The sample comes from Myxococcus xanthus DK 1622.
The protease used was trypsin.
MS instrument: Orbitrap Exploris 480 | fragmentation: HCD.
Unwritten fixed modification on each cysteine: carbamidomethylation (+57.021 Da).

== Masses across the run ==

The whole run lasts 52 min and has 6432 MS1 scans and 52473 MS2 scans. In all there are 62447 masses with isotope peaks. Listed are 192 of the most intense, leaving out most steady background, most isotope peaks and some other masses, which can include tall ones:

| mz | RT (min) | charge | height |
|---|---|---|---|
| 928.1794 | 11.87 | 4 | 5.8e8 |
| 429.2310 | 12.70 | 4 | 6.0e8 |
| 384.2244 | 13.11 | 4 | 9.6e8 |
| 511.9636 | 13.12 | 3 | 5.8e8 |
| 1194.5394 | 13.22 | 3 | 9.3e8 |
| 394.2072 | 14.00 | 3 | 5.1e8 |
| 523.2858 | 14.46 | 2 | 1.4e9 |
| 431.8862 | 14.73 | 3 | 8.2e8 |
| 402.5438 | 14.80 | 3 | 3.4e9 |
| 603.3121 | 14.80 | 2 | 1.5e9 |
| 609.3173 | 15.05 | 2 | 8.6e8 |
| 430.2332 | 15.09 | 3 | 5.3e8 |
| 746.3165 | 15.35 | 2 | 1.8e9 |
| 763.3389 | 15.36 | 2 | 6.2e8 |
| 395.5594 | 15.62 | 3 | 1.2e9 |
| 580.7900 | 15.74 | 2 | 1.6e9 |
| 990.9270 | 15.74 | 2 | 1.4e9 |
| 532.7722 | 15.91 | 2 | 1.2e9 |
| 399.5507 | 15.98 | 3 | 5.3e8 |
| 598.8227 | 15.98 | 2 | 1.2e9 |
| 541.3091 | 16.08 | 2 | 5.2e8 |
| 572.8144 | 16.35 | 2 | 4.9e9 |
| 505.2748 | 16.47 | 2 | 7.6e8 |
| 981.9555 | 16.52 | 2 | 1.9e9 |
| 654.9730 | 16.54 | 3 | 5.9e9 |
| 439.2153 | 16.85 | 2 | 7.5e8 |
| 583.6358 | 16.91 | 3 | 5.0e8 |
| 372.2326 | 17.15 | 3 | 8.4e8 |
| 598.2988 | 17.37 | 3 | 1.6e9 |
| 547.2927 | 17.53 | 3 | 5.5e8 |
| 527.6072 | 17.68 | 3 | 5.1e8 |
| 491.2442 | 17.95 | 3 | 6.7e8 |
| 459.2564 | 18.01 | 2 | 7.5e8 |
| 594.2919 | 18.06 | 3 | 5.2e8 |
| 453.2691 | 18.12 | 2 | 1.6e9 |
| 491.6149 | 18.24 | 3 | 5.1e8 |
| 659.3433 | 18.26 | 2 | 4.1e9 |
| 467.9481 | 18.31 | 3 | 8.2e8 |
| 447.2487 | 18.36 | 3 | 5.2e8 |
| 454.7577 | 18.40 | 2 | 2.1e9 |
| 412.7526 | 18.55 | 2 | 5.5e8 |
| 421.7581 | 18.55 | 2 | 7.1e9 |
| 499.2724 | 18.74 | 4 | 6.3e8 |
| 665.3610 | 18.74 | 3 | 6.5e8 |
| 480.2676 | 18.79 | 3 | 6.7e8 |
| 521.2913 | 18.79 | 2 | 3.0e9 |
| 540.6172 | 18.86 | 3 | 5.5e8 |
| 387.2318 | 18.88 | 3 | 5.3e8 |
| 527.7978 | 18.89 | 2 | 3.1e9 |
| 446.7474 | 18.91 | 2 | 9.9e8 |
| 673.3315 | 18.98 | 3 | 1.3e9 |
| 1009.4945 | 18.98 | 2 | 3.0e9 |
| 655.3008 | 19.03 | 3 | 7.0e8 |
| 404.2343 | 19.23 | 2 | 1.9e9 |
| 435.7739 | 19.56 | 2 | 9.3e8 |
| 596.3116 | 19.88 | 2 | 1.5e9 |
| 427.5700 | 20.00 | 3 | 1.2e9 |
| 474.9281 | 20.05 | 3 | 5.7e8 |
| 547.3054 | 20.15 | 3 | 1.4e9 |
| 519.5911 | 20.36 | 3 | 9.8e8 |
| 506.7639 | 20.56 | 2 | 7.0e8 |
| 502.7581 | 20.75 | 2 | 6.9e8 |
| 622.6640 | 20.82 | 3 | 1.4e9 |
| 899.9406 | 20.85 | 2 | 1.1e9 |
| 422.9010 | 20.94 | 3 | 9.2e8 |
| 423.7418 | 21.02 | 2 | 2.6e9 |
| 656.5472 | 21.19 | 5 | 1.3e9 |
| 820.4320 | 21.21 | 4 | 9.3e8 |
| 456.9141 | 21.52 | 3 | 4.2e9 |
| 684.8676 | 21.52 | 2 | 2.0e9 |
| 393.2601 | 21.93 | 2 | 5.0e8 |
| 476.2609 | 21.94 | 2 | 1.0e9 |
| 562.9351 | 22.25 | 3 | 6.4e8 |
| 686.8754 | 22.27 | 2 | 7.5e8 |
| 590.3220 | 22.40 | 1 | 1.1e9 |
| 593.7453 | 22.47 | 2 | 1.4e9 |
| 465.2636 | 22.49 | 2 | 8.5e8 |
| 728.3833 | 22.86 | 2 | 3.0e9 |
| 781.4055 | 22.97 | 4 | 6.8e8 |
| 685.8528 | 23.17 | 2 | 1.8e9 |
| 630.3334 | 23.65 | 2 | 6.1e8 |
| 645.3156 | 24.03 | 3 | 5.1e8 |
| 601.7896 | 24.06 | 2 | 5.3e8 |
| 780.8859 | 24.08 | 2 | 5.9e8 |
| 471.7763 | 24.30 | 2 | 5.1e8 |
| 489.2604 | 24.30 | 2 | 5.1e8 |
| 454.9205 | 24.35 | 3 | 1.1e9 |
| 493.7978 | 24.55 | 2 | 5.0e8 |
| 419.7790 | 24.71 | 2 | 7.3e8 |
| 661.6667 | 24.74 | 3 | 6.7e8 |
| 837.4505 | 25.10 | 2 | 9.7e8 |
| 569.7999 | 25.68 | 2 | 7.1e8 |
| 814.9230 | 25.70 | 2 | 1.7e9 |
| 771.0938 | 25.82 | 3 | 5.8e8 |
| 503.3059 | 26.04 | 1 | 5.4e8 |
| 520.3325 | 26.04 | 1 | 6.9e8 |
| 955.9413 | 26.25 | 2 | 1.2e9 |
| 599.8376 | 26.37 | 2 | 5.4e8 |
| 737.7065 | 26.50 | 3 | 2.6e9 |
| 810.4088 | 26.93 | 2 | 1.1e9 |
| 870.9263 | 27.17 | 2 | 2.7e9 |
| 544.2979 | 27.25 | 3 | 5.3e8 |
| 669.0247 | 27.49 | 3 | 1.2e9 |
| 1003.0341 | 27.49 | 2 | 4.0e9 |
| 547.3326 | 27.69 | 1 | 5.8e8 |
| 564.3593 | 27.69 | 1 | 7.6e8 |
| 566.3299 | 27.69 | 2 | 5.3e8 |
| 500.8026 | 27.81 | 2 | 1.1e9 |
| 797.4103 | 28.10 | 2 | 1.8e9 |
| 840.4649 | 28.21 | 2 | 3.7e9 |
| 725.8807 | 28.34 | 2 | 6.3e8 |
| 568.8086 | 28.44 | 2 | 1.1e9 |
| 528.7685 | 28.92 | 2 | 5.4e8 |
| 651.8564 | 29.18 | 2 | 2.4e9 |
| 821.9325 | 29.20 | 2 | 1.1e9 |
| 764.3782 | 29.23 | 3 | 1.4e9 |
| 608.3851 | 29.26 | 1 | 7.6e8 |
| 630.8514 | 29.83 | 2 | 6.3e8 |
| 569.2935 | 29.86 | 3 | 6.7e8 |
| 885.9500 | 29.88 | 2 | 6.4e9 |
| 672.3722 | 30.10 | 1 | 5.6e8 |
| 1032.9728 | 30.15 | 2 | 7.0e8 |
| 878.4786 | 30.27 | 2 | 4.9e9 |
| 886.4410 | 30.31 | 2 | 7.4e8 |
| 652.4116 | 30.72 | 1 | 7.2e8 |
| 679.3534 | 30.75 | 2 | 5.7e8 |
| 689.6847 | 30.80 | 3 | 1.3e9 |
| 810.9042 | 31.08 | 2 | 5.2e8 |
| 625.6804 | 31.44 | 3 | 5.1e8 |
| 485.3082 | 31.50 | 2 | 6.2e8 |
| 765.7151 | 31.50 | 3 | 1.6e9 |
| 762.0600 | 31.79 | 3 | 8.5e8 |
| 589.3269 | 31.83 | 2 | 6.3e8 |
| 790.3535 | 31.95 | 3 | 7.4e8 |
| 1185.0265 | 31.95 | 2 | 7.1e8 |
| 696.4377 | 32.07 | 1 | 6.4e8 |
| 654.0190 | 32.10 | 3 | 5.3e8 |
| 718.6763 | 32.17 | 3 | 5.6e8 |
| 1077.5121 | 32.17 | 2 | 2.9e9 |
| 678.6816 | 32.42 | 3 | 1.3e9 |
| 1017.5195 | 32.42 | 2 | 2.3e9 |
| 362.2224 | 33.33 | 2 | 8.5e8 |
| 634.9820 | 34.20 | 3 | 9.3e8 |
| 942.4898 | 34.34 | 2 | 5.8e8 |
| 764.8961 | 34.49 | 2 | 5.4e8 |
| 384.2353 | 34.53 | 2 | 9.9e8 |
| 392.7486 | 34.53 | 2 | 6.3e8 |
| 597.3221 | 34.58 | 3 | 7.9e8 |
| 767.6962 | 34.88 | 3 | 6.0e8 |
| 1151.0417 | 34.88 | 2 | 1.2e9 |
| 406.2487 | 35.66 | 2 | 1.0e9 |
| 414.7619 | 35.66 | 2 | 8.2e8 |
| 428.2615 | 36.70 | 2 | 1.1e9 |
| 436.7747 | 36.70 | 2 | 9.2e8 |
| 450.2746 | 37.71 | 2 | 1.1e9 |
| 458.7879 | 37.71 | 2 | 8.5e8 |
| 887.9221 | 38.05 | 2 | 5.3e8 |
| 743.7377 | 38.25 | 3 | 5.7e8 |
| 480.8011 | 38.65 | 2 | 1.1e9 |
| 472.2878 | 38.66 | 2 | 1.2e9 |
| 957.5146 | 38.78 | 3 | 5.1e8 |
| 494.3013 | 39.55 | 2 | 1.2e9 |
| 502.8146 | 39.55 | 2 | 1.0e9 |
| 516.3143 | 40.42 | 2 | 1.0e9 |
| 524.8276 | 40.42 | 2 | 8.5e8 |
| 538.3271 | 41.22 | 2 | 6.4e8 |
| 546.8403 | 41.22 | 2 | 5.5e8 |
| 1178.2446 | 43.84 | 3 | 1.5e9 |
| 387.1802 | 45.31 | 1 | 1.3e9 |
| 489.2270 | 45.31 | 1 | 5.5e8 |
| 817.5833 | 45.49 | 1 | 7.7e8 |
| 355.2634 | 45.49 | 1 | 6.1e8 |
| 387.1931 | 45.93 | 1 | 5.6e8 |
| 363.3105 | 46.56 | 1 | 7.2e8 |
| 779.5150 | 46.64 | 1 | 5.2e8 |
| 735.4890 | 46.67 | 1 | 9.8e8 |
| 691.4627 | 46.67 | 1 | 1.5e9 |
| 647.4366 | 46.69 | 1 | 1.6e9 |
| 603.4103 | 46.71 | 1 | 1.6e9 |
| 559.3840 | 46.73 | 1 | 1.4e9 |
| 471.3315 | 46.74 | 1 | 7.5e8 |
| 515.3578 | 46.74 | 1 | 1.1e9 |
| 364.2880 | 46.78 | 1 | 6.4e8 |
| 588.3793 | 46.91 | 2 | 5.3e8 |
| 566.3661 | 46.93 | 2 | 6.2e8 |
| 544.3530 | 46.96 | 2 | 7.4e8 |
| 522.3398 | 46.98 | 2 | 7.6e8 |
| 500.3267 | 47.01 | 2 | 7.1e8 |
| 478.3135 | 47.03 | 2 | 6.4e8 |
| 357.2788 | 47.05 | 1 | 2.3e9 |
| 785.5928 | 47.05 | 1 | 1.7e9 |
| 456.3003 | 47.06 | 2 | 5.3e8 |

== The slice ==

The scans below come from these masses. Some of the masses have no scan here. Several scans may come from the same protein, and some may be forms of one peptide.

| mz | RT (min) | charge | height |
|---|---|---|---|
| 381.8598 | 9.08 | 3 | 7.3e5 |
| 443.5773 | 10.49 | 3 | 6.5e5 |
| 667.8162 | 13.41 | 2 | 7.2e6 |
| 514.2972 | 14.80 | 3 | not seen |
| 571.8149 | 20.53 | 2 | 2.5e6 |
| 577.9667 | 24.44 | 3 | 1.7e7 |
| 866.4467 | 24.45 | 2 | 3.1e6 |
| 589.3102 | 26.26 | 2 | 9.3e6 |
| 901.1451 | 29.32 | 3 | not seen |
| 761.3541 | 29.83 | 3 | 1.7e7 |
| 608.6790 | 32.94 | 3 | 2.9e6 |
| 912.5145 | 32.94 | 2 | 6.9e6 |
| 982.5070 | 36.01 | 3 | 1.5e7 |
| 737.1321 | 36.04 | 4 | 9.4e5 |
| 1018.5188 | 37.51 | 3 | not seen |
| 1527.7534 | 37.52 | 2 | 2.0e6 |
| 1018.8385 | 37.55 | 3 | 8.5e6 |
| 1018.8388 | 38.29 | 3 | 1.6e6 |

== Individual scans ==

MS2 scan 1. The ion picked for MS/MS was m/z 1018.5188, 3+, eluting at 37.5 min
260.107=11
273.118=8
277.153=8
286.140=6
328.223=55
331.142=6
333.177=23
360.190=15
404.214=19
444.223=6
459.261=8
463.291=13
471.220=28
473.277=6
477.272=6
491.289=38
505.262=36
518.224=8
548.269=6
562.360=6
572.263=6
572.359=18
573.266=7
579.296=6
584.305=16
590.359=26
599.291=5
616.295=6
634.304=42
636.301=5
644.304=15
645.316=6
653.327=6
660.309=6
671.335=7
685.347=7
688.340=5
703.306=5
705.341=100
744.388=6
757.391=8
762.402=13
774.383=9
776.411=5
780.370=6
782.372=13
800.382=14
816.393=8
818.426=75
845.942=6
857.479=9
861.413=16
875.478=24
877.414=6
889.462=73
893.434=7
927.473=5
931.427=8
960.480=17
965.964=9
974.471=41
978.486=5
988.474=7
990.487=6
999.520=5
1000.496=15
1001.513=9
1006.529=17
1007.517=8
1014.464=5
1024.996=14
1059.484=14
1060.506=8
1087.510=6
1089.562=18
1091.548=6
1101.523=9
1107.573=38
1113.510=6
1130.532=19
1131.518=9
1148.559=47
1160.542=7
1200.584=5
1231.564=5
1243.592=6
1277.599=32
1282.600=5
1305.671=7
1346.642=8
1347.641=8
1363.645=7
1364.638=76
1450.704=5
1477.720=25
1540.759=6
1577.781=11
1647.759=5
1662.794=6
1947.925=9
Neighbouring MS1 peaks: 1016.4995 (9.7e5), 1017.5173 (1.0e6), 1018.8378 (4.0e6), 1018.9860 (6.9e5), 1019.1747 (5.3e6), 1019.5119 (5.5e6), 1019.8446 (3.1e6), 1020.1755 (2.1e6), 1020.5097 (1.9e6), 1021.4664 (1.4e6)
Peak annotations:
* 260.11 = int. MQ
* 273.12 = int. SGQ
* 277.15 = int. LY
* 286.14 = int. PTS
* 328.22 = b3
* 331.14 = int. MQA
* 333.18 = y3
* 404.21 = y4
* 463.29 = a4
* 471.22 = int. PTSGQ
* 473.28 = b4-H2O
* 491.29 = b4
* 505.26 = y5
* 562.36 = a5
* 584.31 = int. PTSGQL
* 590.36 = b5
* 616.30 = y6-H2O
* 634.30 = y6
* 705.34 = y7
* 744.39 = b7-NH3
* 818.43 = y8
* 857.48 = b8-NH3
* 889.46 = y9
* 965.96 = y19-NH3^2+
* 974.47 = y19^2+
* 1000.50 = y10-NH3
* 1025.00 = y20^2+
* 1089.56 = b10-NH3
* 1148.56 = y11
* 1277.60 = y12
* 1363.65 = y26^2+
* 1364.64 = y13
* 1477.72 = y14
* 1662.79 = y16
* 1947.93 = y19
Call: TILYVNGIMTPTSGQLSEMQAIAETADAK (confidence 0.90)

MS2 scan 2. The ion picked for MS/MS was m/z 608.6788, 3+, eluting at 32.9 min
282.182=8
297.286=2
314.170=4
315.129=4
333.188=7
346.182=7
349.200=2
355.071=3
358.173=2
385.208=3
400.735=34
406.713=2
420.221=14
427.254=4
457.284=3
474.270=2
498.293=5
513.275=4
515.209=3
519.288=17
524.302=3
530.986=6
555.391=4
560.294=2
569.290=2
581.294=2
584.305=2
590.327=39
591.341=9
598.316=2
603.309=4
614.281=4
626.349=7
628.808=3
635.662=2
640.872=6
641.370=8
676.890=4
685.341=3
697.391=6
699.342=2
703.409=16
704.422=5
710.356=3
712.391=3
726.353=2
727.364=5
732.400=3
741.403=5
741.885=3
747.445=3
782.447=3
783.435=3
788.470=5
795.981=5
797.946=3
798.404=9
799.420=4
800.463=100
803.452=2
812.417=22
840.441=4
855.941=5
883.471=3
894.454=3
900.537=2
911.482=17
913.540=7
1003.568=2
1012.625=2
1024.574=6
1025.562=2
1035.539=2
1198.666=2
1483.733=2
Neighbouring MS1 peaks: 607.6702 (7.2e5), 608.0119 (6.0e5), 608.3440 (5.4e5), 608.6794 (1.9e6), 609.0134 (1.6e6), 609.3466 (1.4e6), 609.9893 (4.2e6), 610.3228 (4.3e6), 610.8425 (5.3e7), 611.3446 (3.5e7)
Peak annotations:
* 282.18 = int. PLA
* 314.17 = int. AIE
* 315.13 = int. QAD
* 333.19 = y3
* 385.21 = int. AIEA
* 400.74 = y8^2+
* 420.22 = y4
* 427.25 = b4
* 457.28 = y9^2+
* 498.29 = b5
* 519.29 = y5
* 590.33 = y6
* 626.35 = b6
* 697.39 = b7
* 703.41 = y7
* 782.45 = y8-H2O
* 783.44 = y8-NH3
* 800.46 = y8
* 812.42 = b8
* 894.45 = b9-NH3
* 911.48 = b9
* 913.54 = y9
* 1012.63 = y10
* 1024.57 = b10
* 1198.67 = y12
Call: LAIEAQADVLPLAVSGTR (confidence 0.99)

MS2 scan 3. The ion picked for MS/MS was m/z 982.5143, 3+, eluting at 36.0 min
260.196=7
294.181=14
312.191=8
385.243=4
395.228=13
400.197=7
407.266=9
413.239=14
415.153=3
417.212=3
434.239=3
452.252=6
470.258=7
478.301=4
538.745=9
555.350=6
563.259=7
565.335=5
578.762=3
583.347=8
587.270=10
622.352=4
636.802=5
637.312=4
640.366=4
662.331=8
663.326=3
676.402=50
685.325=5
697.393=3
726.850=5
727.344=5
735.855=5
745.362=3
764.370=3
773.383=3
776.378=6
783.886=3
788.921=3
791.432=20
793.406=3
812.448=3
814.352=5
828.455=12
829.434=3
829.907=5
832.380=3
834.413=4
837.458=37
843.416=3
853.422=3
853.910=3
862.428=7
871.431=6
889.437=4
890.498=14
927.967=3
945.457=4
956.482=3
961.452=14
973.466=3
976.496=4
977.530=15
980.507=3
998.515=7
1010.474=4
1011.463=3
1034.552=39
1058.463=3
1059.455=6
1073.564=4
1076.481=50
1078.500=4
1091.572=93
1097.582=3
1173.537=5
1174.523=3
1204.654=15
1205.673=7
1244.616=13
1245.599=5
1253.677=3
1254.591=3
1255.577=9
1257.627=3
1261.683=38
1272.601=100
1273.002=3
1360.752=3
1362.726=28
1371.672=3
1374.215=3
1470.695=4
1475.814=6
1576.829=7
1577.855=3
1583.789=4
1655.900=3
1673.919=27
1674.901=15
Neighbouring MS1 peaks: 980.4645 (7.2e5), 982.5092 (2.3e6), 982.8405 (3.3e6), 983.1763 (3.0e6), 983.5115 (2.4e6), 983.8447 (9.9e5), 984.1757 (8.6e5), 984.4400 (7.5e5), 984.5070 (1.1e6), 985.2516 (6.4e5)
Peak annotations:
* 260.20 = y2
* 294.18 = int. PVP
* 312.19 = int. PTL
* 385.24 = int. LTGL
* 395.23 = int. PVPT
* 400.20 = b3
* 407.27 = y3
* 413.24 = int. PTLT
* 417.21 = int. PTAF
* 470.26 = int. PTLTG
* 478.30 = y4
* 538.75 = b9^2+
* 563.26 = b4
* 578.76 = b10-NH3^2+
* 583.35 = int. PTLTGL
* 587.27 = b10^2+
* 636.80 = b11^2+
* 662.33 = b5
* 676.40 = y6
* 685.33 = b12^2+
* 726.85 = b13-H2O^2+
* 727.34 = b13-NH3^2+
* 735.86 = b13^2+
* 776.38 = b6
* 783.89 = b14-NH3^2+
* 788.92 = y16^2+
* 791.43 = y7
* 828.46 = y17-H2O^2+
* 834.41 = b15-NH3^2+
* 837.46 = y17^2+
* 862.43 = b16-H2O^2+
* 871.43 = b16^2+
* 890.50 = y8
* 927.97 = b17^2+
* 956.48 = b18^2+
* 961.45 = b8
* 976.50 = precursor-H2O^3+
* 977.53 = y9
* 1034.55 = y10
* 1058.46 = b9-H2O
* 1059.46 = b9-NH3
* 1073.56 = y11-H2O
* 1076.48 = b9
* 1091.57 = y11
* 1173.54 = b10
* 1204.65 = y12
* 1254.59 = b11-H2O
* 1255.58 = b11-NH3
* 1261.68 = y13
* 1272.60 = b11
* 1362.73 = y14
* 1470.70 = b13
* 1475.81 = y15
* 1583.79 = b14
* 1655.90 = y17-H2O
* 1673.92 = y17
Call: YVHYVNNADPVPTLTGLGGSVDPTAFLK (confidence 0.90)

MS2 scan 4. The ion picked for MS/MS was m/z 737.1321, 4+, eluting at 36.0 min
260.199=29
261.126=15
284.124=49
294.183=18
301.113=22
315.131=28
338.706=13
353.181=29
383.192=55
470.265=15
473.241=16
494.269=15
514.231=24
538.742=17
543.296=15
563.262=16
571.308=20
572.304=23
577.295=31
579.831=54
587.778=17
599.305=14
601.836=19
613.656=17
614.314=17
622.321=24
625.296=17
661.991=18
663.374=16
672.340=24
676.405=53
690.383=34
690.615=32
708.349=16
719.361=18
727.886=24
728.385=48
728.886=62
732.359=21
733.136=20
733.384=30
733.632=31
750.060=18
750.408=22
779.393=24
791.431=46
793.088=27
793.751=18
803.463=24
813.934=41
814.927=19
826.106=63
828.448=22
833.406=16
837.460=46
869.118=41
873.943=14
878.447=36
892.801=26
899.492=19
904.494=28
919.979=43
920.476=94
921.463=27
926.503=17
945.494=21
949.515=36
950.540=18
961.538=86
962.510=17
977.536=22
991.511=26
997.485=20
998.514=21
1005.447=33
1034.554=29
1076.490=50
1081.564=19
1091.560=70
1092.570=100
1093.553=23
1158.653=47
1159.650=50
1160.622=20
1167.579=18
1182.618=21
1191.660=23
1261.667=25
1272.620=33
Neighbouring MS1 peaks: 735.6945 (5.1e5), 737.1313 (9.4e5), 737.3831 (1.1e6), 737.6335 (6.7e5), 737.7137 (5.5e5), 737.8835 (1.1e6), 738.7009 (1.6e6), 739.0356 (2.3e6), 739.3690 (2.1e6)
Same neutral mass as scan 3, in a different charge state and at about the same time. The peaks in common include that scan's y2, y6, y7, y9, y10, y11, y13 and y17^2+.
Peak annotations:
* 260.20 = y2
* 338.71 = y6^2+
* 538.74 = b9^2+
* 563.26 = b4
* 676.41 = y6
* 791.43 = y7
* 828.45 = y17-H2O^2+
* 837.46 = y17^2+
* 926.50 = y19-H2O^2+
* 977.54 = y9
* 1034.55 = y10
* 1076.49 = b9
* 1091.56 = y11
* 1261.67 = y13
* 1272.62 = b11
Call: YVHYVNNADPVPTLTGLGGSVDPTAFLK (confidence 0.90)

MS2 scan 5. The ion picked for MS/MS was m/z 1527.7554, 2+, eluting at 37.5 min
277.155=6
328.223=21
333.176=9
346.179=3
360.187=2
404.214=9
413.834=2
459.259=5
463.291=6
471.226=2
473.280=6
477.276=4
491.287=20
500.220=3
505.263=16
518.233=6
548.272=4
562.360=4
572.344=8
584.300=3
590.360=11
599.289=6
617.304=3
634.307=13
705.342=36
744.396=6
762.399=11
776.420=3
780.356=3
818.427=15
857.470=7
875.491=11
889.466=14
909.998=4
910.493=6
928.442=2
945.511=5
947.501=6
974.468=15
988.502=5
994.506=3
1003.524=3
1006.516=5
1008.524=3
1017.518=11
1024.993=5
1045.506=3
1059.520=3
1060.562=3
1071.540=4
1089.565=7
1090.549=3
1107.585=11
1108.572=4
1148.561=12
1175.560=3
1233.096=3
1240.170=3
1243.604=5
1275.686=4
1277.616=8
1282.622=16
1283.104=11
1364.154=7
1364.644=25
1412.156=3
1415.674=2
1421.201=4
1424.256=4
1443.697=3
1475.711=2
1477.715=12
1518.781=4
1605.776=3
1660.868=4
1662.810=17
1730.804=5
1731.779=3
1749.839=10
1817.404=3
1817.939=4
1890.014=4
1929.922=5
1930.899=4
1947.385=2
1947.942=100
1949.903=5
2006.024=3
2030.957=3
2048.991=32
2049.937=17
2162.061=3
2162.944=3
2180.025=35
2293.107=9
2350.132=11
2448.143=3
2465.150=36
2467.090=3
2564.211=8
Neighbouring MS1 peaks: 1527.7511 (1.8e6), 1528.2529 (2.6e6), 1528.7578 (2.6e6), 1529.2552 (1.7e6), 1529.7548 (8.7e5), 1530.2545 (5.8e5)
Compared with scan 1, the neutral mass is about 0.96 Da heavier. Recurring here: scan 1's y11, y12, y13, y14, y16, y19, y19^2+ and y20^2+. Shifted by that mass, divided by the ion's charge: that scan's y26^2+ to 1364.15.
Peak annotations:
* 277.16 = int. LY
* 328.22 = b3
* 333.18 = y3
* 346.18 = int. IMT
* 404.21 = y4
* 463.29 = a4
* 473.28 = b4-H2O
* 491.29 = b4
* 505.26 = y5
* 562.36 = a5
* 572.34 = b5-H2O
* 584.30 = int. PTSGQL
* 590.36 = b5
* 634.31 = y6
* 705.34 = y7
* 744.40 = b7-H2O
* 762.40 = b7
* 818.43 = y8
* 857.47 = b8-H2O
* 875.49 = b8
* 889.47 = y9
* 974.47 = y19^2+
* 988.50 = b9-H2O
* 1006.52 = b9
* 1017.52 = y10
* 1024.99 = y20^2+
* 1089.57 = b10-H2O
* 1090.55 = b10-NH3
* 1107.59 = b10
* 1148.56 = y11
* 1175.56 = y23^2+
* 1233.10 = y24^2+
* 1277.62 = y12
* 1282.62 = y25^2+
* 1364.15 = y26^2+
* 1364.64 = y13
* 1412.16 = y27-NH3^2+
* 1477.72 = y14
* 1605.78 = y15
* 1662.81 = y16
* 1749.84 = y17
* 1929.92 = y19-H2O
* 1930.90 = y19-NH3
* 1947.94 = y19
* 2030.96 = y20-H2O
* 2048.99 = y20
* 2180.03 = y21
* 2293.11 = y22
* 2350.13 = b22
* 2448.14 = y24-NH3
* 2465.15 = y24
* 2564.21 = y25
Call: TILYVN[+0.9840]GIMTPTSGQLSEMQAIAETADAK (confidence 0.99)

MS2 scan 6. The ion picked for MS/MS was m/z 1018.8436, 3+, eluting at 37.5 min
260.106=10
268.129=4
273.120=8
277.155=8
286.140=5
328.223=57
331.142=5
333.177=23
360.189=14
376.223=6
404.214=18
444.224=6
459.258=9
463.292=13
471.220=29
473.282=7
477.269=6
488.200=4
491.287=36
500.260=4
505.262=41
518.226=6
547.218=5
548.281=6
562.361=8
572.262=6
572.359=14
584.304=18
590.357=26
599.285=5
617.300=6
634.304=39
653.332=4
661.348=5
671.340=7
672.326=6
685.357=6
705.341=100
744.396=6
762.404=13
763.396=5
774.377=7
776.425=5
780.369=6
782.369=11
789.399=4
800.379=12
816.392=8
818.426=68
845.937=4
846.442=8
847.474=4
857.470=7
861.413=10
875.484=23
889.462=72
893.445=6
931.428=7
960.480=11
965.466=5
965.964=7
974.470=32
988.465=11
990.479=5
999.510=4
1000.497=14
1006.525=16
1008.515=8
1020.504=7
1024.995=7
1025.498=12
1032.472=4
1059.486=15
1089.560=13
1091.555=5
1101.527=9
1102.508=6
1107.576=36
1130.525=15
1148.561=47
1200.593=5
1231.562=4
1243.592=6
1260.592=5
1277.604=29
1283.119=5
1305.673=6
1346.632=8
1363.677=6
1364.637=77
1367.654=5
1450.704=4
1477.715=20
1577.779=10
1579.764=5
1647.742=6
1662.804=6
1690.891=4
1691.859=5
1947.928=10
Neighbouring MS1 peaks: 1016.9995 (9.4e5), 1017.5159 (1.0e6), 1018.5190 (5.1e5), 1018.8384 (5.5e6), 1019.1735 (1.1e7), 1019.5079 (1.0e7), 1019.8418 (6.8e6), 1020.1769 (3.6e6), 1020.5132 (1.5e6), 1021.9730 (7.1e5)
The same neutral mass as scan 5, in a different charge state and at about the same time. Recurring here: that scan's y11, y12, y13, y14, y16, y19, y19^2+ and y20^2+.
Peak annotations:
* 260.11 = int. MQ
* 273.12 = int. SGQ
* 277.16 = int. LY
* 286.14 = int. N[+0.9840]GI
* 328.22 = b3
* 331.14 = int. MQA
* 333.18 = y3
* 376.22 = int. LYV
* 404.21 = y4
* 444.22 = int. MQAI
* 463.29 = a4
* 471.22 = int. PTSGQ
* 491.29 = b4
* 500.26 = y10-H2O^2+
* 505.26 = y5
* 562.36 = a5
* 584.30 = int. PTSGQL
* 590.36 = b5
* 634.30 = y6
* 705.34 = y7
* 744.40 = b7-H2O
* 762.40 = b7
* 818.43 = y8
* 857.47 = b8-H2O
* 875.48 = b8
* 889.46 = y9
* 965.47 = y19-H2O^2+
* 965.96 = y19-NH3^2+
* 974.47 = y19^2+
* 999.51 = y10-H2O
* 1000.50 = y10-NH3
* 1006.53 = b9
* 1025.00 = y20^2+
* 1025.50 = y20^2+ 13C
* 1089.56 = b10-H2O
* 1107.58 = b10
* 1148.56 = y11
* 1277.60 = y12
* 1305.67 = b12
* 1346.63 = y13-H2O
* 1364.64 = y13
* 1477.72 = y14
* 1577.78 = b15
* 1662.80 = y16
* 1947.93 = y19
Call: TILYVN[+0.9840]GIMTPTSGQLSEMQAIAETADAK (confidence 0.98)

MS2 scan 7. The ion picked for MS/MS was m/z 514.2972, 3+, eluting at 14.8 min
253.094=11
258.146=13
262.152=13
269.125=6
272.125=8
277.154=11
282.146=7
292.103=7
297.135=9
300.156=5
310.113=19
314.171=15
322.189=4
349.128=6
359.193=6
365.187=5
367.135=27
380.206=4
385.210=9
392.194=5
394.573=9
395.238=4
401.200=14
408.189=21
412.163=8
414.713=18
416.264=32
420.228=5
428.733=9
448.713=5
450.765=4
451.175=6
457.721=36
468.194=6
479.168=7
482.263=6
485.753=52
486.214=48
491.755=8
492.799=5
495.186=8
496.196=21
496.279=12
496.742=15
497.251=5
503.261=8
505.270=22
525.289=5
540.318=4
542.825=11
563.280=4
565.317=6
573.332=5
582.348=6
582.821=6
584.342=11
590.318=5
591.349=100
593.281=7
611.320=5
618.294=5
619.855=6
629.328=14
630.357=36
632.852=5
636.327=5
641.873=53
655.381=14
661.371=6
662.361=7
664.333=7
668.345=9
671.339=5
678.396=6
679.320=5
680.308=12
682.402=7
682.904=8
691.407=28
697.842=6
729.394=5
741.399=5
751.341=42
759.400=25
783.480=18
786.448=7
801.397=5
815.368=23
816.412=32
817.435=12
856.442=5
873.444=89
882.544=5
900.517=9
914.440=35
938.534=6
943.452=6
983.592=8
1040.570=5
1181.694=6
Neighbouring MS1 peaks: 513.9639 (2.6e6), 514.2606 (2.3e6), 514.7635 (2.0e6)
Peak annotations:
* 258.15 = b3
* 282.15 = int. TPT-H2O
* 300.16 = int. TPT
* 359.19 = b4
* 542.83 = y11^2+
* 582.35 = y12-H2O^2+
* 584.34 = y6
* 591.35 = y12^2+
* 641.87 = y13^2+
* 655.38 = y7
* 682.40 = y14-H2O^2+
* 682.90 = y14-H2O^2+ 13C
* 691.41 = y14^2+
* 783.48 = y8
* 882.54 = y9
* 938.53 = b10-H2O
* 983.59 = y10
* 1181.69 = y12
Call: SAVTPTTVKAPTAAPK via the M+1 peak (confidence 0.99)

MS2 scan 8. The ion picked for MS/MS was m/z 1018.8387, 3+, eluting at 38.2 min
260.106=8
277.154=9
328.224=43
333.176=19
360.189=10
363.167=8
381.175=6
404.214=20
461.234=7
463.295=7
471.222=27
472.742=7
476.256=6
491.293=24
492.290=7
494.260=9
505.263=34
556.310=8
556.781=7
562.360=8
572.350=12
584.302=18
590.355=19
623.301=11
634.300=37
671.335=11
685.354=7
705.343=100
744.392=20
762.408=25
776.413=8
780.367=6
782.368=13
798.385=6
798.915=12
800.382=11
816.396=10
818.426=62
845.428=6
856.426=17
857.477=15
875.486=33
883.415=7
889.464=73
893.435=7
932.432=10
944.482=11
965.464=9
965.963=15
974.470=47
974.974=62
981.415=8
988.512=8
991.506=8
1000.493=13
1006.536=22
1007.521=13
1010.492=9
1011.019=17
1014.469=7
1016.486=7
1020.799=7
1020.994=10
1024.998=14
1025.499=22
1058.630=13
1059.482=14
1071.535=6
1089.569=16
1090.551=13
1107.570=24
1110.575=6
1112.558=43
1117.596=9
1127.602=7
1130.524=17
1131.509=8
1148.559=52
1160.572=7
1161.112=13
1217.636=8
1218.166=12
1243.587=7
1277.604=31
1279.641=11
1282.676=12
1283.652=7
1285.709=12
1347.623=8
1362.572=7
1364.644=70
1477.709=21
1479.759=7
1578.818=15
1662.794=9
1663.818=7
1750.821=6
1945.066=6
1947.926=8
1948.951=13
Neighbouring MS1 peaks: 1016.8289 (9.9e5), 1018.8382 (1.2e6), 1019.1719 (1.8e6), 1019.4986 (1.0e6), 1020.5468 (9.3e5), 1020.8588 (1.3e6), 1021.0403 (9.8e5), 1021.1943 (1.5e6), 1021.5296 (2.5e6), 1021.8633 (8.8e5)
The same neutral mass as scan 5, in a different charge state. Shared peaks include that scan's y11, y12, y13, y14, y16, y19, y19^2+ and y20^2+.
Peak annotations:
* 260.11 = int. MQ
* 277.15 = int. LY
* 328.22 = b3
* 333.18 = y3
* 404.21 = y4
* 463.30 = a4
* 471.22 = int. PTSGQ
* 491.29 = b4
* 505.26 = y5
* 562.36 = a5
* 572.35 = b5-H2O
* 584.30 = int. PTSGQL
* 590.36 = b5
* 634.30 = y6
* 705.34 = y7
* 744.39 = b7-H2O
* 762.41 = b7
* 818.43 = y8
* 857.48 = b8-H2O
* 875.49 = b8
* 889.46 = y9
* 965.46 = y19-H2O^2+
* 965.96 = y19-NH3^2+
* 974.47 = y19^2+
* 974.97 = y19^2+ 13C
* 988.51 = b9-H2O
* 1000.49 = y10-NH3
* 1006.54 = b9
* 1016.49 = y20-NH3^2+
* 1025.00 = y20^2+
* 1025.50 = y20^2+ 13C
* 1089.57 = b10-H2O
* 1090.55 = b10-NH3
* 1107.57 = b10
* 1148.56 = y11
* 1277.60 = y12
* 1347.62 = y13-NH3
* 1364.64 = y13
* 1477.71 = y14
* 1662.79 = y16
* 1947.93 = y19
Call: TILYVN[+0.9840]GIMTPTSGQLSEMQAIAETADAK (confidence 0.98)

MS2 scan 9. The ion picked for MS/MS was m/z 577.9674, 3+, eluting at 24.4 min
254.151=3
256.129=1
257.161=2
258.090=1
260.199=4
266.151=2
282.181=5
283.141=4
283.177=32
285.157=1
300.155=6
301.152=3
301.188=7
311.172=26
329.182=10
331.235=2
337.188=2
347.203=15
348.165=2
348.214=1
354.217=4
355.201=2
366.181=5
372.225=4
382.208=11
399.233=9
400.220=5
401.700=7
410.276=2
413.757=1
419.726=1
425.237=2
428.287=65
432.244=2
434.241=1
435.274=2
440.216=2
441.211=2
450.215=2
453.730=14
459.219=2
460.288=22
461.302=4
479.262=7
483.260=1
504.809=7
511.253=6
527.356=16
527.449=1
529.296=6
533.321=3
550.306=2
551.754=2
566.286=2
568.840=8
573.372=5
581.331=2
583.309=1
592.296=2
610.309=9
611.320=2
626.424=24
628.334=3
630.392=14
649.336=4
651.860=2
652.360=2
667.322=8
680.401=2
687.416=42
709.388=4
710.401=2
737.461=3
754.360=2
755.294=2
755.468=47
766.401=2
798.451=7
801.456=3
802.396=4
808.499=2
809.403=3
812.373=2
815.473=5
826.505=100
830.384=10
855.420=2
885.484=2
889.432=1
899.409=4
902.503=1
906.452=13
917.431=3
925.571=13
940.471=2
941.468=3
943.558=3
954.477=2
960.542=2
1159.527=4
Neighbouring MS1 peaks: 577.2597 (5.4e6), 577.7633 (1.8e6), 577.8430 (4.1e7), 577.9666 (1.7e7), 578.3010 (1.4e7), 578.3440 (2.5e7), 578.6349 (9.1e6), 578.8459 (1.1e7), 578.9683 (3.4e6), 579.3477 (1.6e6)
Peak annotations:
* 347.20 = y3
* 348.17 = b3-H2O
* 366.18 = b3
* 399.23 = y8-H2O^2+
* 450.22 = b8-H2O^2+
* 459.22 = b8^2+
* 460.29 = y4
* 479.26 = b4
* 551.75 = b10^2+
* 573.37 = y5
* 592.30 = b5-H2O
* 610.31 = b5
* 630.39 = y6
* 667.32 = b6
* 687.42 = y7
* 798.45 = y8-NH3
* 802.40 = a7
* 812.37 = b7-H2O
* 815.47 = y8
* 830.38 = b7
* 885.48 = y9-NH3
* 899.41 = b8-H2O
* 902.50 = y9
* 917.43 = b8
* 1159.53 = b11
Call: EVHLMGYSQGGLITAR (confidence 0.99)

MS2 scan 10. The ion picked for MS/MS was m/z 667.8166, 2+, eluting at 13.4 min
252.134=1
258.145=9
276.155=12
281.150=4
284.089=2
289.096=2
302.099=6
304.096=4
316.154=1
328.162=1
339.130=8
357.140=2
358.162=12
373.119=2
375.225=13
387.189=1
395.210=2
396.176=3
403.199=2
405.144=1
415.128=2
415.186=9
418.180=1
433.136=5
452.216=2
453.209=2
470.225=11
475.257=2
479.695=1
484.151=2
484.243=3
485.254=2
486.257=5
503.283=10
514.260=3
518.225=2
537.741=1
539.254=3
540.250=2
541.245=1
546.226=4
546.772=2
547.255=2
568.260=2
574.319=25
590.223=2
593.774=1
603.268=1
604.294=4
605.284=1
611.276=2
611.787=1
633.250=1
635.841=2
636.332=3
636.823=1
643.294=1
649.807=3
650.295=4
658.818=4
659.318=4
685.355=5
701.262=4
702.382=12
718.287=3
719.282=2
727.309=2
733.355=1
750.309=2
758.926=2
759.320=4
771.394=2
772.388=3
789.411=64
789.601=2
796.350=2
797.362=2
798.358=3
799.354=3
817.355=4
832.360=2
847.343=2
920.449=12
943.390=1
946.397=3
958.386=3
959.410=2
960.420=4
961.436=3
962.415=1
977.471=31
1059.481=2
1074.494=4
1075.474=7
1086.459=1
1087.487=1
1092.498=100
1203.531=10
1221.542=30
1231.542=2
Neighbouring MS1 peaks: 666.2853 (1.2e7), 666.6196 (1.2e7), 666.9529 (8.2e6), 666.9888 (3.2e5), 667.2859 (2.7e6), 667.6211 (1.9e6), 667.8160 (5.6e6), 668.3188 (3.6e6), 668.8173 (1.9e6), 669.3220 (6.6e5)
Peak annotations:
* 258.15 = y2-H2O
* 276.16 = y2
* 284.09 = int. EDG-H2O
* 302.10 = int. EDG
* 304.10 = int. DGM
* 328.16 = int. QAQ
* 358.16 = b3
* 375.23 = y3
* 387.19 = a4
* 395.21 = y7^2+
* 415.19 = b4
* 433.14 = int. EDGM
* 452.22 = y8-NH3^2+
* 486.26 = y4-NH3
* 503.28 = y4
* 518.23 = a5
* 537.74 = y10-H2O^2+
* 546.23 = b5
* 574.32 = y5
* 611.28 = y11^2+
* 633.25 = b6
* 658.82 = precursor-H2O^2+
* 659.32 = precursor-H2O^2+ 13C
* 685.36 = y6-NH3
* 702.38 = y6
* 771.39 = y7-H2O
* 772.39 = y7-NH3
* 789.41 = y7
* 832.36 = b8
* 920.45 = y8
* 943.39 = b9-NH3
* 960.42 = b9
* 977.47 = y9
* 1059.48 = b10
* 1074.49 = y10-H2O
* 1075.47 = y10-NH3
* 1092.50 = y10
* 1203.53 = y11-H2O
* 1221.54 = y11
Call: IEDGMSQAQVEK (confidence 0.99)

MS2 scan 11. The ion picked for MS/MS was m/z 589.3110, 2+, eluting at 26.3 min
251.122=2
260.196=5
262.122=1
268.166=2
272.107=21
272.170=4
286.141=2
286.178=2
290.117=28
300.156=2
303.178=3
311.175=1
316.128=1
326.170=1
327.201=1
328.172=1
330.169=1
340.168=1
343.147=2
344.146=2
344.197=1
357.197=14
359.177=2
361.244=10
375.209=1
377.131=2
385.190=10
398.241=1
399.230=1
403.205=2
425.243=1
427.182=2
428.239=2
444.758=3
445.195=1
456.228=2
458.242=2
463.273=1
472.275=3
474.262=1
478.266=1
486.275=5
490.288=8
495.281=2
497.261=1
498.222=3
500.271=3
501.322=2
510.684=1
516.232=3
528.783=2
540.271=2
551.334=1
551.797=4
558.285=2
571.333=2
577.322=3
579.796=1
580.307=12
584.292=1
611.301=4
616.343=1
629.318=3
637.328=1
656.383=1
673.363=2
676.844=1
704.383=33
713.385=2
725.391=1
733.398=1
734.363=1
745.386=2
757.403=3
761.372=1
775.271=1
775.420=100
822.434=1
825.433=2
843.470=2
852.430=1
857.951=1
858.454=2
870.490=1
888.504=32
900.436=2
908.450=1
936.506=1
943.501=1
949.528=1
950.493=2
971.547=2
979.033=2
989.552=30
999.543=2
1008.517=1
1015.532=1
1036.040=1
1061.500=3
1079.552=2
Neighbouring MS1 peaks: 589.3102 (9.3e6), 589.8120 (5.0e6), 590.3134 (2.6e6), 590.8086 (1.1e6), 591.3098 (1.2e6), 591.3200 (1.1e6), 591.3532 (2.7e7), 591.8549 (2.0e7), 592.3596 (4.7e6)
Peak annotations:
* 260.20 = y2
* 262.12 = a3
* 272.11 = b3-H2O
* 286.14 = int. ADV
* 286.18 = y5-H2O^2+
* 290.12 = b3
* 300.16 = int. LAD
* 330.17 = int. VET
* 344.15 = int. DVE
* 361.24 = y3
* 375.21 = a4
* 385.19 = b4-H2O
* 403.21 = b4
* 444.76 = y8^2+
* 445.20 = int. DVET
* 456.23 = b5-H2O
* 472.28 = y4-H2O
* 486.28 = y9-H2O^2+
* 490.29 = y4
* 495.28 = y9^2+
* 551.80 = y10-H2O^2+
* 580.31 = precursor-H2O^2+
* 704.38 = y6
* 757.40 = y7-H2O
* 775.42 = y7
* 870.49 = y8-H2O
* 888.50 = y8
* 971.55 = y9-H2O
* 989.55 = y9
Call: GMTLADVETLK (confidence 0.99)

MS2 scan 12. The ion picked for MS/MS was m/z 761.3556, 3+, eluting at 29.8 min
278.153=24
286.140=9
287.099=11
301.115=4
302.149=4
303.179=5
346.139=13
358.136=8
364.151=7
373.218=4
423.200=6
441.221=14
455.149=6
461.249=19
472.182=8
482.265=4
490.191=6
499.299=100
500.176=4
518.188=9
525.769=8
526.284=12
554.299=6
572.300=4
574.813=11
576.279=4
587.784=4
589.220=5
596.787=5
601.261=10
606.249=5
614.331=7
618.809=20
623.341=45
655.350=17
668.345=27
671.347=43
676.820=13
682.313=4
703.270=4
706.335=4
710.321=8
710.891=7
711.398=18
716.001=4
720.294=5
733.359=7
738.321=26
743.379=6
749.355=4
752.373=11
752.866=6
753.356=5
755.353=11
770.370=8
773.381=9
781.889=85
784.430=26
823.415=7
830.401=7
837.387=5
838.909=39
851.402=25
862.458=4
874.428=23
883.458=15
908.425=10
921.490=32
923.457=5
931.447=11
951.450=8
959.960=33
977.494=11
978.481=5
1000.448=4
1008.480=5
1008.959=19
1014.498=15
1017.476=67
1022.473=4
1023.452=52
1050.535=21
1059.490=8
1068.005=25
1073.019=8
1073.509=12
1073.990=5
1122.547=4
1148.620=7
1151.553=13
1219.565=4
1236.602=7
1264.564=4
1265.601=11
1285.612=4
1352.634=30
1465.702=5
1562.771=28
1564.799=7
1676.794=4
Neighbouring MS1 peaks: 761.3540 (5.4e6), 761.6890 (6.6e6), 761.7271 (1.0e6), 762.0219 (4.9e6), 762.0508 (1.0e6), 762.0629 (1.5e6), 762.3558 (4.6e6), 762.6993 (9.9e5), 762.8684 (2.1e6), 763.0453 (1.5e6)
Peak annotations:
* 278.15 = y2
* 287.10 = int. DGN
* 346.14 = b3-H2O
* 358.14 = int. DGNA
* 364.15 = b3
* 441.22 = y3
* 518.19 = b5-NH3
* 554.30 = y4
* 576.28 = y9^2+
* 589.22 = b6-NH3
* 606.25 = b6
* 655.35 = y5
* 676.82 = y11^2+
* 703.27 = b7-NH3
* 720.29 = b7
* 733.36 = y12^2+
* 752.37 = y6-H2O
* 753.36 = y6-NH3
* 755.35 = precursor-H2O^3+
* 770.37 = y6
* 773.38 = y13-NH3^2+
* 781.89 = y13^2+
* 830.40 = y14-NH3^2+
* 838.91 = y14^2+
* 874.43 = y15^2+
* 883.46 = y7
* 931.45 = y16^2+
* 951.45 = y17-NH3^2+
* 959.96 = y17^2+
* 1000.45 = b10-NH3
* 1008.48 = y18-H2O^2+
* 1008.96 = y18-NH3^2+
* 1014.50 = y8
* 1017.48 = b10
* 1068.01 = y19^2+
* 1151.55 = y9
* 1265.60 = y10
* 1352.63 = y11
* 1465.70 = y12
* 1562.77 = y13
* 1676.79 = y14
Call: FTDGNANPISNHMLDTLYMK (confidence 0.99)

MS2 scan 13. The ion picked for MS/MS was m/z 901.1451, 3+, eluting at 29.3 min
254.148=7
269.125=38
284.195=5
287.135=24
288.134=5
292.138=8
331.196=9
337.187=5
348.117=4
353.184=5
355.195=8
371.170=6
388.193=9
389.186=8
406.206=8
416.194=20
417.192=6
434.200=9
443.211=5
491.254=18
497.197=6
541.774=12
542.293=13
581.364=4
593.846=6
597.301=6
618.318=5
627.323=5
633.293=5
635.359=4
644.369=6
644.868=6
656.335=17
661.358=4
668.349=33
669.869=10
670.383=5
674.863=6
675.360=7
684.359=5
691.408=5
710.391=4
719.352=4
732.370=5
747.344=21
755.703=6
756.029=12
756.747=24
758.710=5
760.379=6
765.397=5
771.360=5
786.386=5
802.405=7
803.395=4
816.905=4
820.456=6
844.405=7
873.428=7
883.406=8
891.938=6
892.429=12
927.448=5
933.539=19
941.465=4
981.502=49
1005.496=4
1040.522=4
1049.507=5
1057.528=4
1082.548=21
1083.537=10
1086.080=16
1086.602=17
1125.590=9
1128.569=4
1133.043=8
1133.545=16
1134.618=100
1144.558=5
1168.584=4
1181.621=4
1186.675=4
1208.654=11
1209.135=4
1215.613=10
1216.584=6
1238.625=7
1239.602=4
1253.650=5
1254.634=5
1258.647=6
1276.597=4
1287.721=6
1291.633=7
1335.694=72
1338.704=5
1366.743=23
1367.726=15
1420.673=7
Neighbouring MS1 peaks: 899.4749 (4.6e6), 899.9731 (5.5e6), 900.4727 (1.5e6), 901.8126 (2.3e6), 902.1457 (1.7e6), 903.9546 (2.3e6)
Peak annotations:
* 254.15 = int. PGV
* 269.13 = b3-H2O
* 287.14 = b3
* 331.20 = y3
* 353.18 = int. PPGT
* 355.20 = int. PGVT
* 406.21 = a4
* 416.19 = b4-H2O
* 434.20 = b4
* 491.25 = y9^2+
* 541.77 = y10^2+
* 542.29 = y5
* 581.36 = int. PLKEI
* 618.32 = b12-H2O^2+
* 627.32 = b12^2+
* 656.34 = y6
* 668.35 = y13^2+
* 674.86 = b13-H2O^2+
* 675.36 = b13-NH3^2+
* 771.36 = y7
* 786.39 = b8
* 981.50 = y9
* 1082.55 = y10
* 1086.08 = y21^2+
* 1125.59 = y22-H2O^2+
* 1134.62 = y22^2+
* 1181.62 = y11
* 1238.63 = y12
* 1253.65 = b12
* 1335.69 = y13
* 1366.74 = b13
Call: GQTFPPGTPLKEIPGVTPLDNPNPSK (confidence 0.99)

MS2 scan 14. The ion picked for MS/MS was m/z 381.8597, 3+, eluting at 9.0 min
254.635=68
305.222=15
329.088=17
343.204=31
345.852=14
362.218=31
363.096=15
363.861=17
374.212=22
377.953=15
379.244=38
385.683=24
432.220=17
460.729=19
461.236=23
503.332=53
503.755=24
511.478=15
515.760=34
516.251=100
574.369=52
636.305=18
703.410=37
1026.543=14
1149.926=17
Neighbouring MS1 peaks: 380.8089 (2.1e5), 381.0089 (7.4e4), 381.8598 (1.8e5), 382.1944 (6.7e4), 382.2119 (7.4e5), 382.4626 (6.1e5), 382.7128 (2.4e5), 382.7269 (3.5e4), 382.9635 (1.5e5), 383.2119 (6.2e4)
Peak annotations:
* 254.64 = b4^2+
* 374.21 = y3
* 385.68 = b6^2+
* 503.76 = y8^2+
* 636.31 = y5
Call: HRVDFDQAR (confidence 0.90)
Likely interfering peptide: KHIVQGCEASLKR/4 at m/z 382.21, with b3 379.24, y4 503.33, y5 574.37, y6 703.41

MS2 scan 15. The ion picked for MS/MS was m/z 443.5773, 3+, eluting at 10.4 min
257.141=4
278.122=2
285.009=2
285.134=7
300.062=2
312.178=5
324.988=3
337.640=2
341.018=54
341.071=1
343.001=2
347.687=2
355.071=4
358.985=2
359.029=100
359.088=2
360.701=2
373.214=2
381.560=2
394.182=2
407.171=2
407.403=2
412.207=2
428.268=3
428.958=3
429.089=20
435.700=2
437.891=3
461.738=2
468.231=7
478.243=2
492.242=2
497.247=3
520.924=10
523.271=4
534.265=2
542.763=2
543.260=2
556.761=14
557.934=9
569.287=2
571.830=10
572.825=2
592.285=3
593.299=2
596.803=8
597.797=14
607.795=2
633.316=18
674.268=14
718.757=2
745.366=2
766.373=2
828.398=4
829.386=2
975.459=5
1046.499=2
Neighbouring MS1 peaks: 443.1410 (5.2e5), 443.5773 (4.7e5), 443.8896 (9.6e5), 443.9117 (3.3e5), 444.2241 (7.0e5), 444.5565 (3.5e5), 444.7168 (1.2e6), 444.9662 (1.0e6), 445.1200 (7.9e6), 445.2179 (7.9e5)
Peak annotations: no assignments
Call: none found

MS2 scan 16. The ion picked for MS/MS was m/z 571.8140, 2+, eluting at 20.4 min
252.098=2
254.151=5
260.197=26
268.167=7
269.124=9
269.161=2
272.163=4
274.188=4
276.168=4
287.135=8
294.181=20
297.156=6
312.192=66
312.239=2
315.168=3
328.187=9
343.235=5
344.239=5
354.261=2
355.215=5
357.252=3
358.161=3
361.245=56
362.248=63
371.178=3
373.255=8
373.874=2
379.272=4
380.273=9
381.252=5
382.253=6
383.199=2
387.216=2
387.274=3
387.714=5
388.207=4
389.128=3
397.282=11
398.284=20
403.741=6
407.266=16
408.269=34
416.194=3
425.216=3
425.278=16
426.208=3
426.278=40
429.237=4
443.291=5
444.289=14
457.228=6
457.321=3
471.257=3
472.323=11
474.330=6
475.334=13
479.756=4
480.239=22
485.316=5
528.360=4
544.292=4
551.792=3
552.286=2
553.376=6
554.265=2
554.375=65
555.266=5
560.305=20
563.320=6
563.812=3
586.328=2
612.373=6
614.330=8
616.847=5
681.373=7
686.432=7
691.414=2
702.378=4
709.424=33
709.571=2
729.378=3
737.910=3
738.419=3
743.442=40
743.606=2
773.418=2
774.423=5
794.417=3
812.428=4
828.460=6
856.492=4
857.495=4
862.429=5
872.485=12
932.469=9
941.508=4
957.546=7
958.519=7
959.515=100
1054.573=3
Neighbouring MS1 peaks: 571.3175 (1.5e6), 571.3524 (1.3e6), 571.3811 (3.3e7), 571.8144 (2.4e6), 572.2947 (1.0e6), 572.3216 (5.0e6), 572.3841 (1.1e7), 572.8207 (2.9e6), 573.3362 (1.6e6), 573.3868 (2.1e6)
Peak annotations:
* 260.20 = y2
* 269.12 = b3-H2O
* 287.14 = b3
* 355.22 = y7^2+
* 357.25 = y3
* 416.19 = b4-H2O
* 612.37 = y6
* 691.41 = y7-H2O
* 709.42 = y7
* 856.49 = y8
* 857.50 = y8 13C
* 957.55 = y9
Call: GQTFPPGTPLK (confidence 0.90)

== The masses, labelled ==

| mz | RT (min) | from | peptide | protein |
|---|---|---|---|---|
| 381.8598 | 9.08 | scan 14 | HRVDFDQAR | DUF676 domain-containing protein (Q1CZ35) |
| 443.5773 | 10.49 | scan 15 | not assigned | - |
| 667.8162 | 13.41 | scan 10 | IEDGMSQAQVEK | DUF676 domain-containing protein (Q1CZ35) |
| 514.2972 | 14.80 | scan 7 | SAVTPTTVKAPTAAPK via the M+1 peak | DUF676 domain-containing protein (Q1CZ35) |
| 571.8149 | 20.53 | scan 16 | GQTFPPGTPLK | DUF676 domain-containing protein (Q1CZ35) |
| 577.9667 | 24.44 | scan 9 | EVHLMGYSQGGLITAR | DUF676 domain-containing protein (Q1CZ35) |
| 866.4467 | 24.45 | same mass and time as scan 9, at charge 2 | EVHLMGYSQGGLITAR | DUF676 domain-containing protein (Q1CZ35) |
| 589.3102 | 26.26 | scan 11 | GMTLADVETLK | 1-acyl-sn-glycerol-3-phosphate acyltransferase (Q1D5C4) |
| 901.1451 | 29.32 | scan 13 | GQTFPPGTPLKEIPGVTPLDNPNPSK | DUF676 domain-containing protein (Q1CZ35) |
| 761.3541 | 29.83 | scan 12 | FTDGNANPISNHMLDTLYMK | DUF676 domain-containing protein (Q1CZ35) |
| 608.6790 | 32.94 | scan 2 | LAIEAQADVLPLAVSGTR | 1-acyl-sn-glycerol-3-phosphate acyltransferase (Q1D5C4) |
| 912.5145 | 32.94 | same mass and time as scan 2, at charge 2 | LAIEAQADVLPLAVSGTR | 1-acyl-sn-glycerol-3-phosphate acyltransferase (Q1D5C4) |
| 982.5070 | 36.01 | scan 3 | YVHYVNNADPVPTLTGLGGSVDPTAFLK | DUF676 domain-containing protein (Q1CZ35) |
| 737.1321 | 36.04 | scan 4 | YVHYVNNADPVPTLTGLGGSVDPTAFLK | DUF676 domain-containing protein (Q1CZ35) |
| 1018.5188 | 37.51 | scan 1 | TILYVNGIMTPTSGQLSEMQAIAETADAK | DUF676 domain-containing protein (Q1CZ35) |
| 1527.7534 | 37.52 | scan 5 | TILYVN[+0.9840]GIMTPTSGQLSEMQAIAETADAK | DUF676 domain-containing protein (Q1CZ35) |
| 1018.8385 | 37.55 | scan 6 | TILYVN[+0.9840]GIMTPTSGQLSEMQAIAETADAK | DUF676 domain-containing protein (Q1CZ35) |
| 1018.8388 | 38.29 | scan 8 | TILYVN[+0.9840]GIMTPTSGQLSEMQAIAETADAK | DUF676 domain-containing protein (Q1CZ35) |

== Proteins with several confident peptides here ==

- Scans 1, 3, 4, 5, 6, 7, 8, 9, 10, 12, 13, 14 and 16: 9 peptides of DUF676 domain-containing protein (MXAN_6207, Q1CZ35). These scans cover residues 25-40, 100-154, 201-216, 227-238, 261-288 and 299-327 of its 331 residues.
- Scans 2 and 11: 2 peptides of 1-acyl-sn-glycerol-3-phosphate acyltransferase (MXAN_3969, Q1D5C4). These scans cover residues 177-194 and 221-231 of its 263 residues.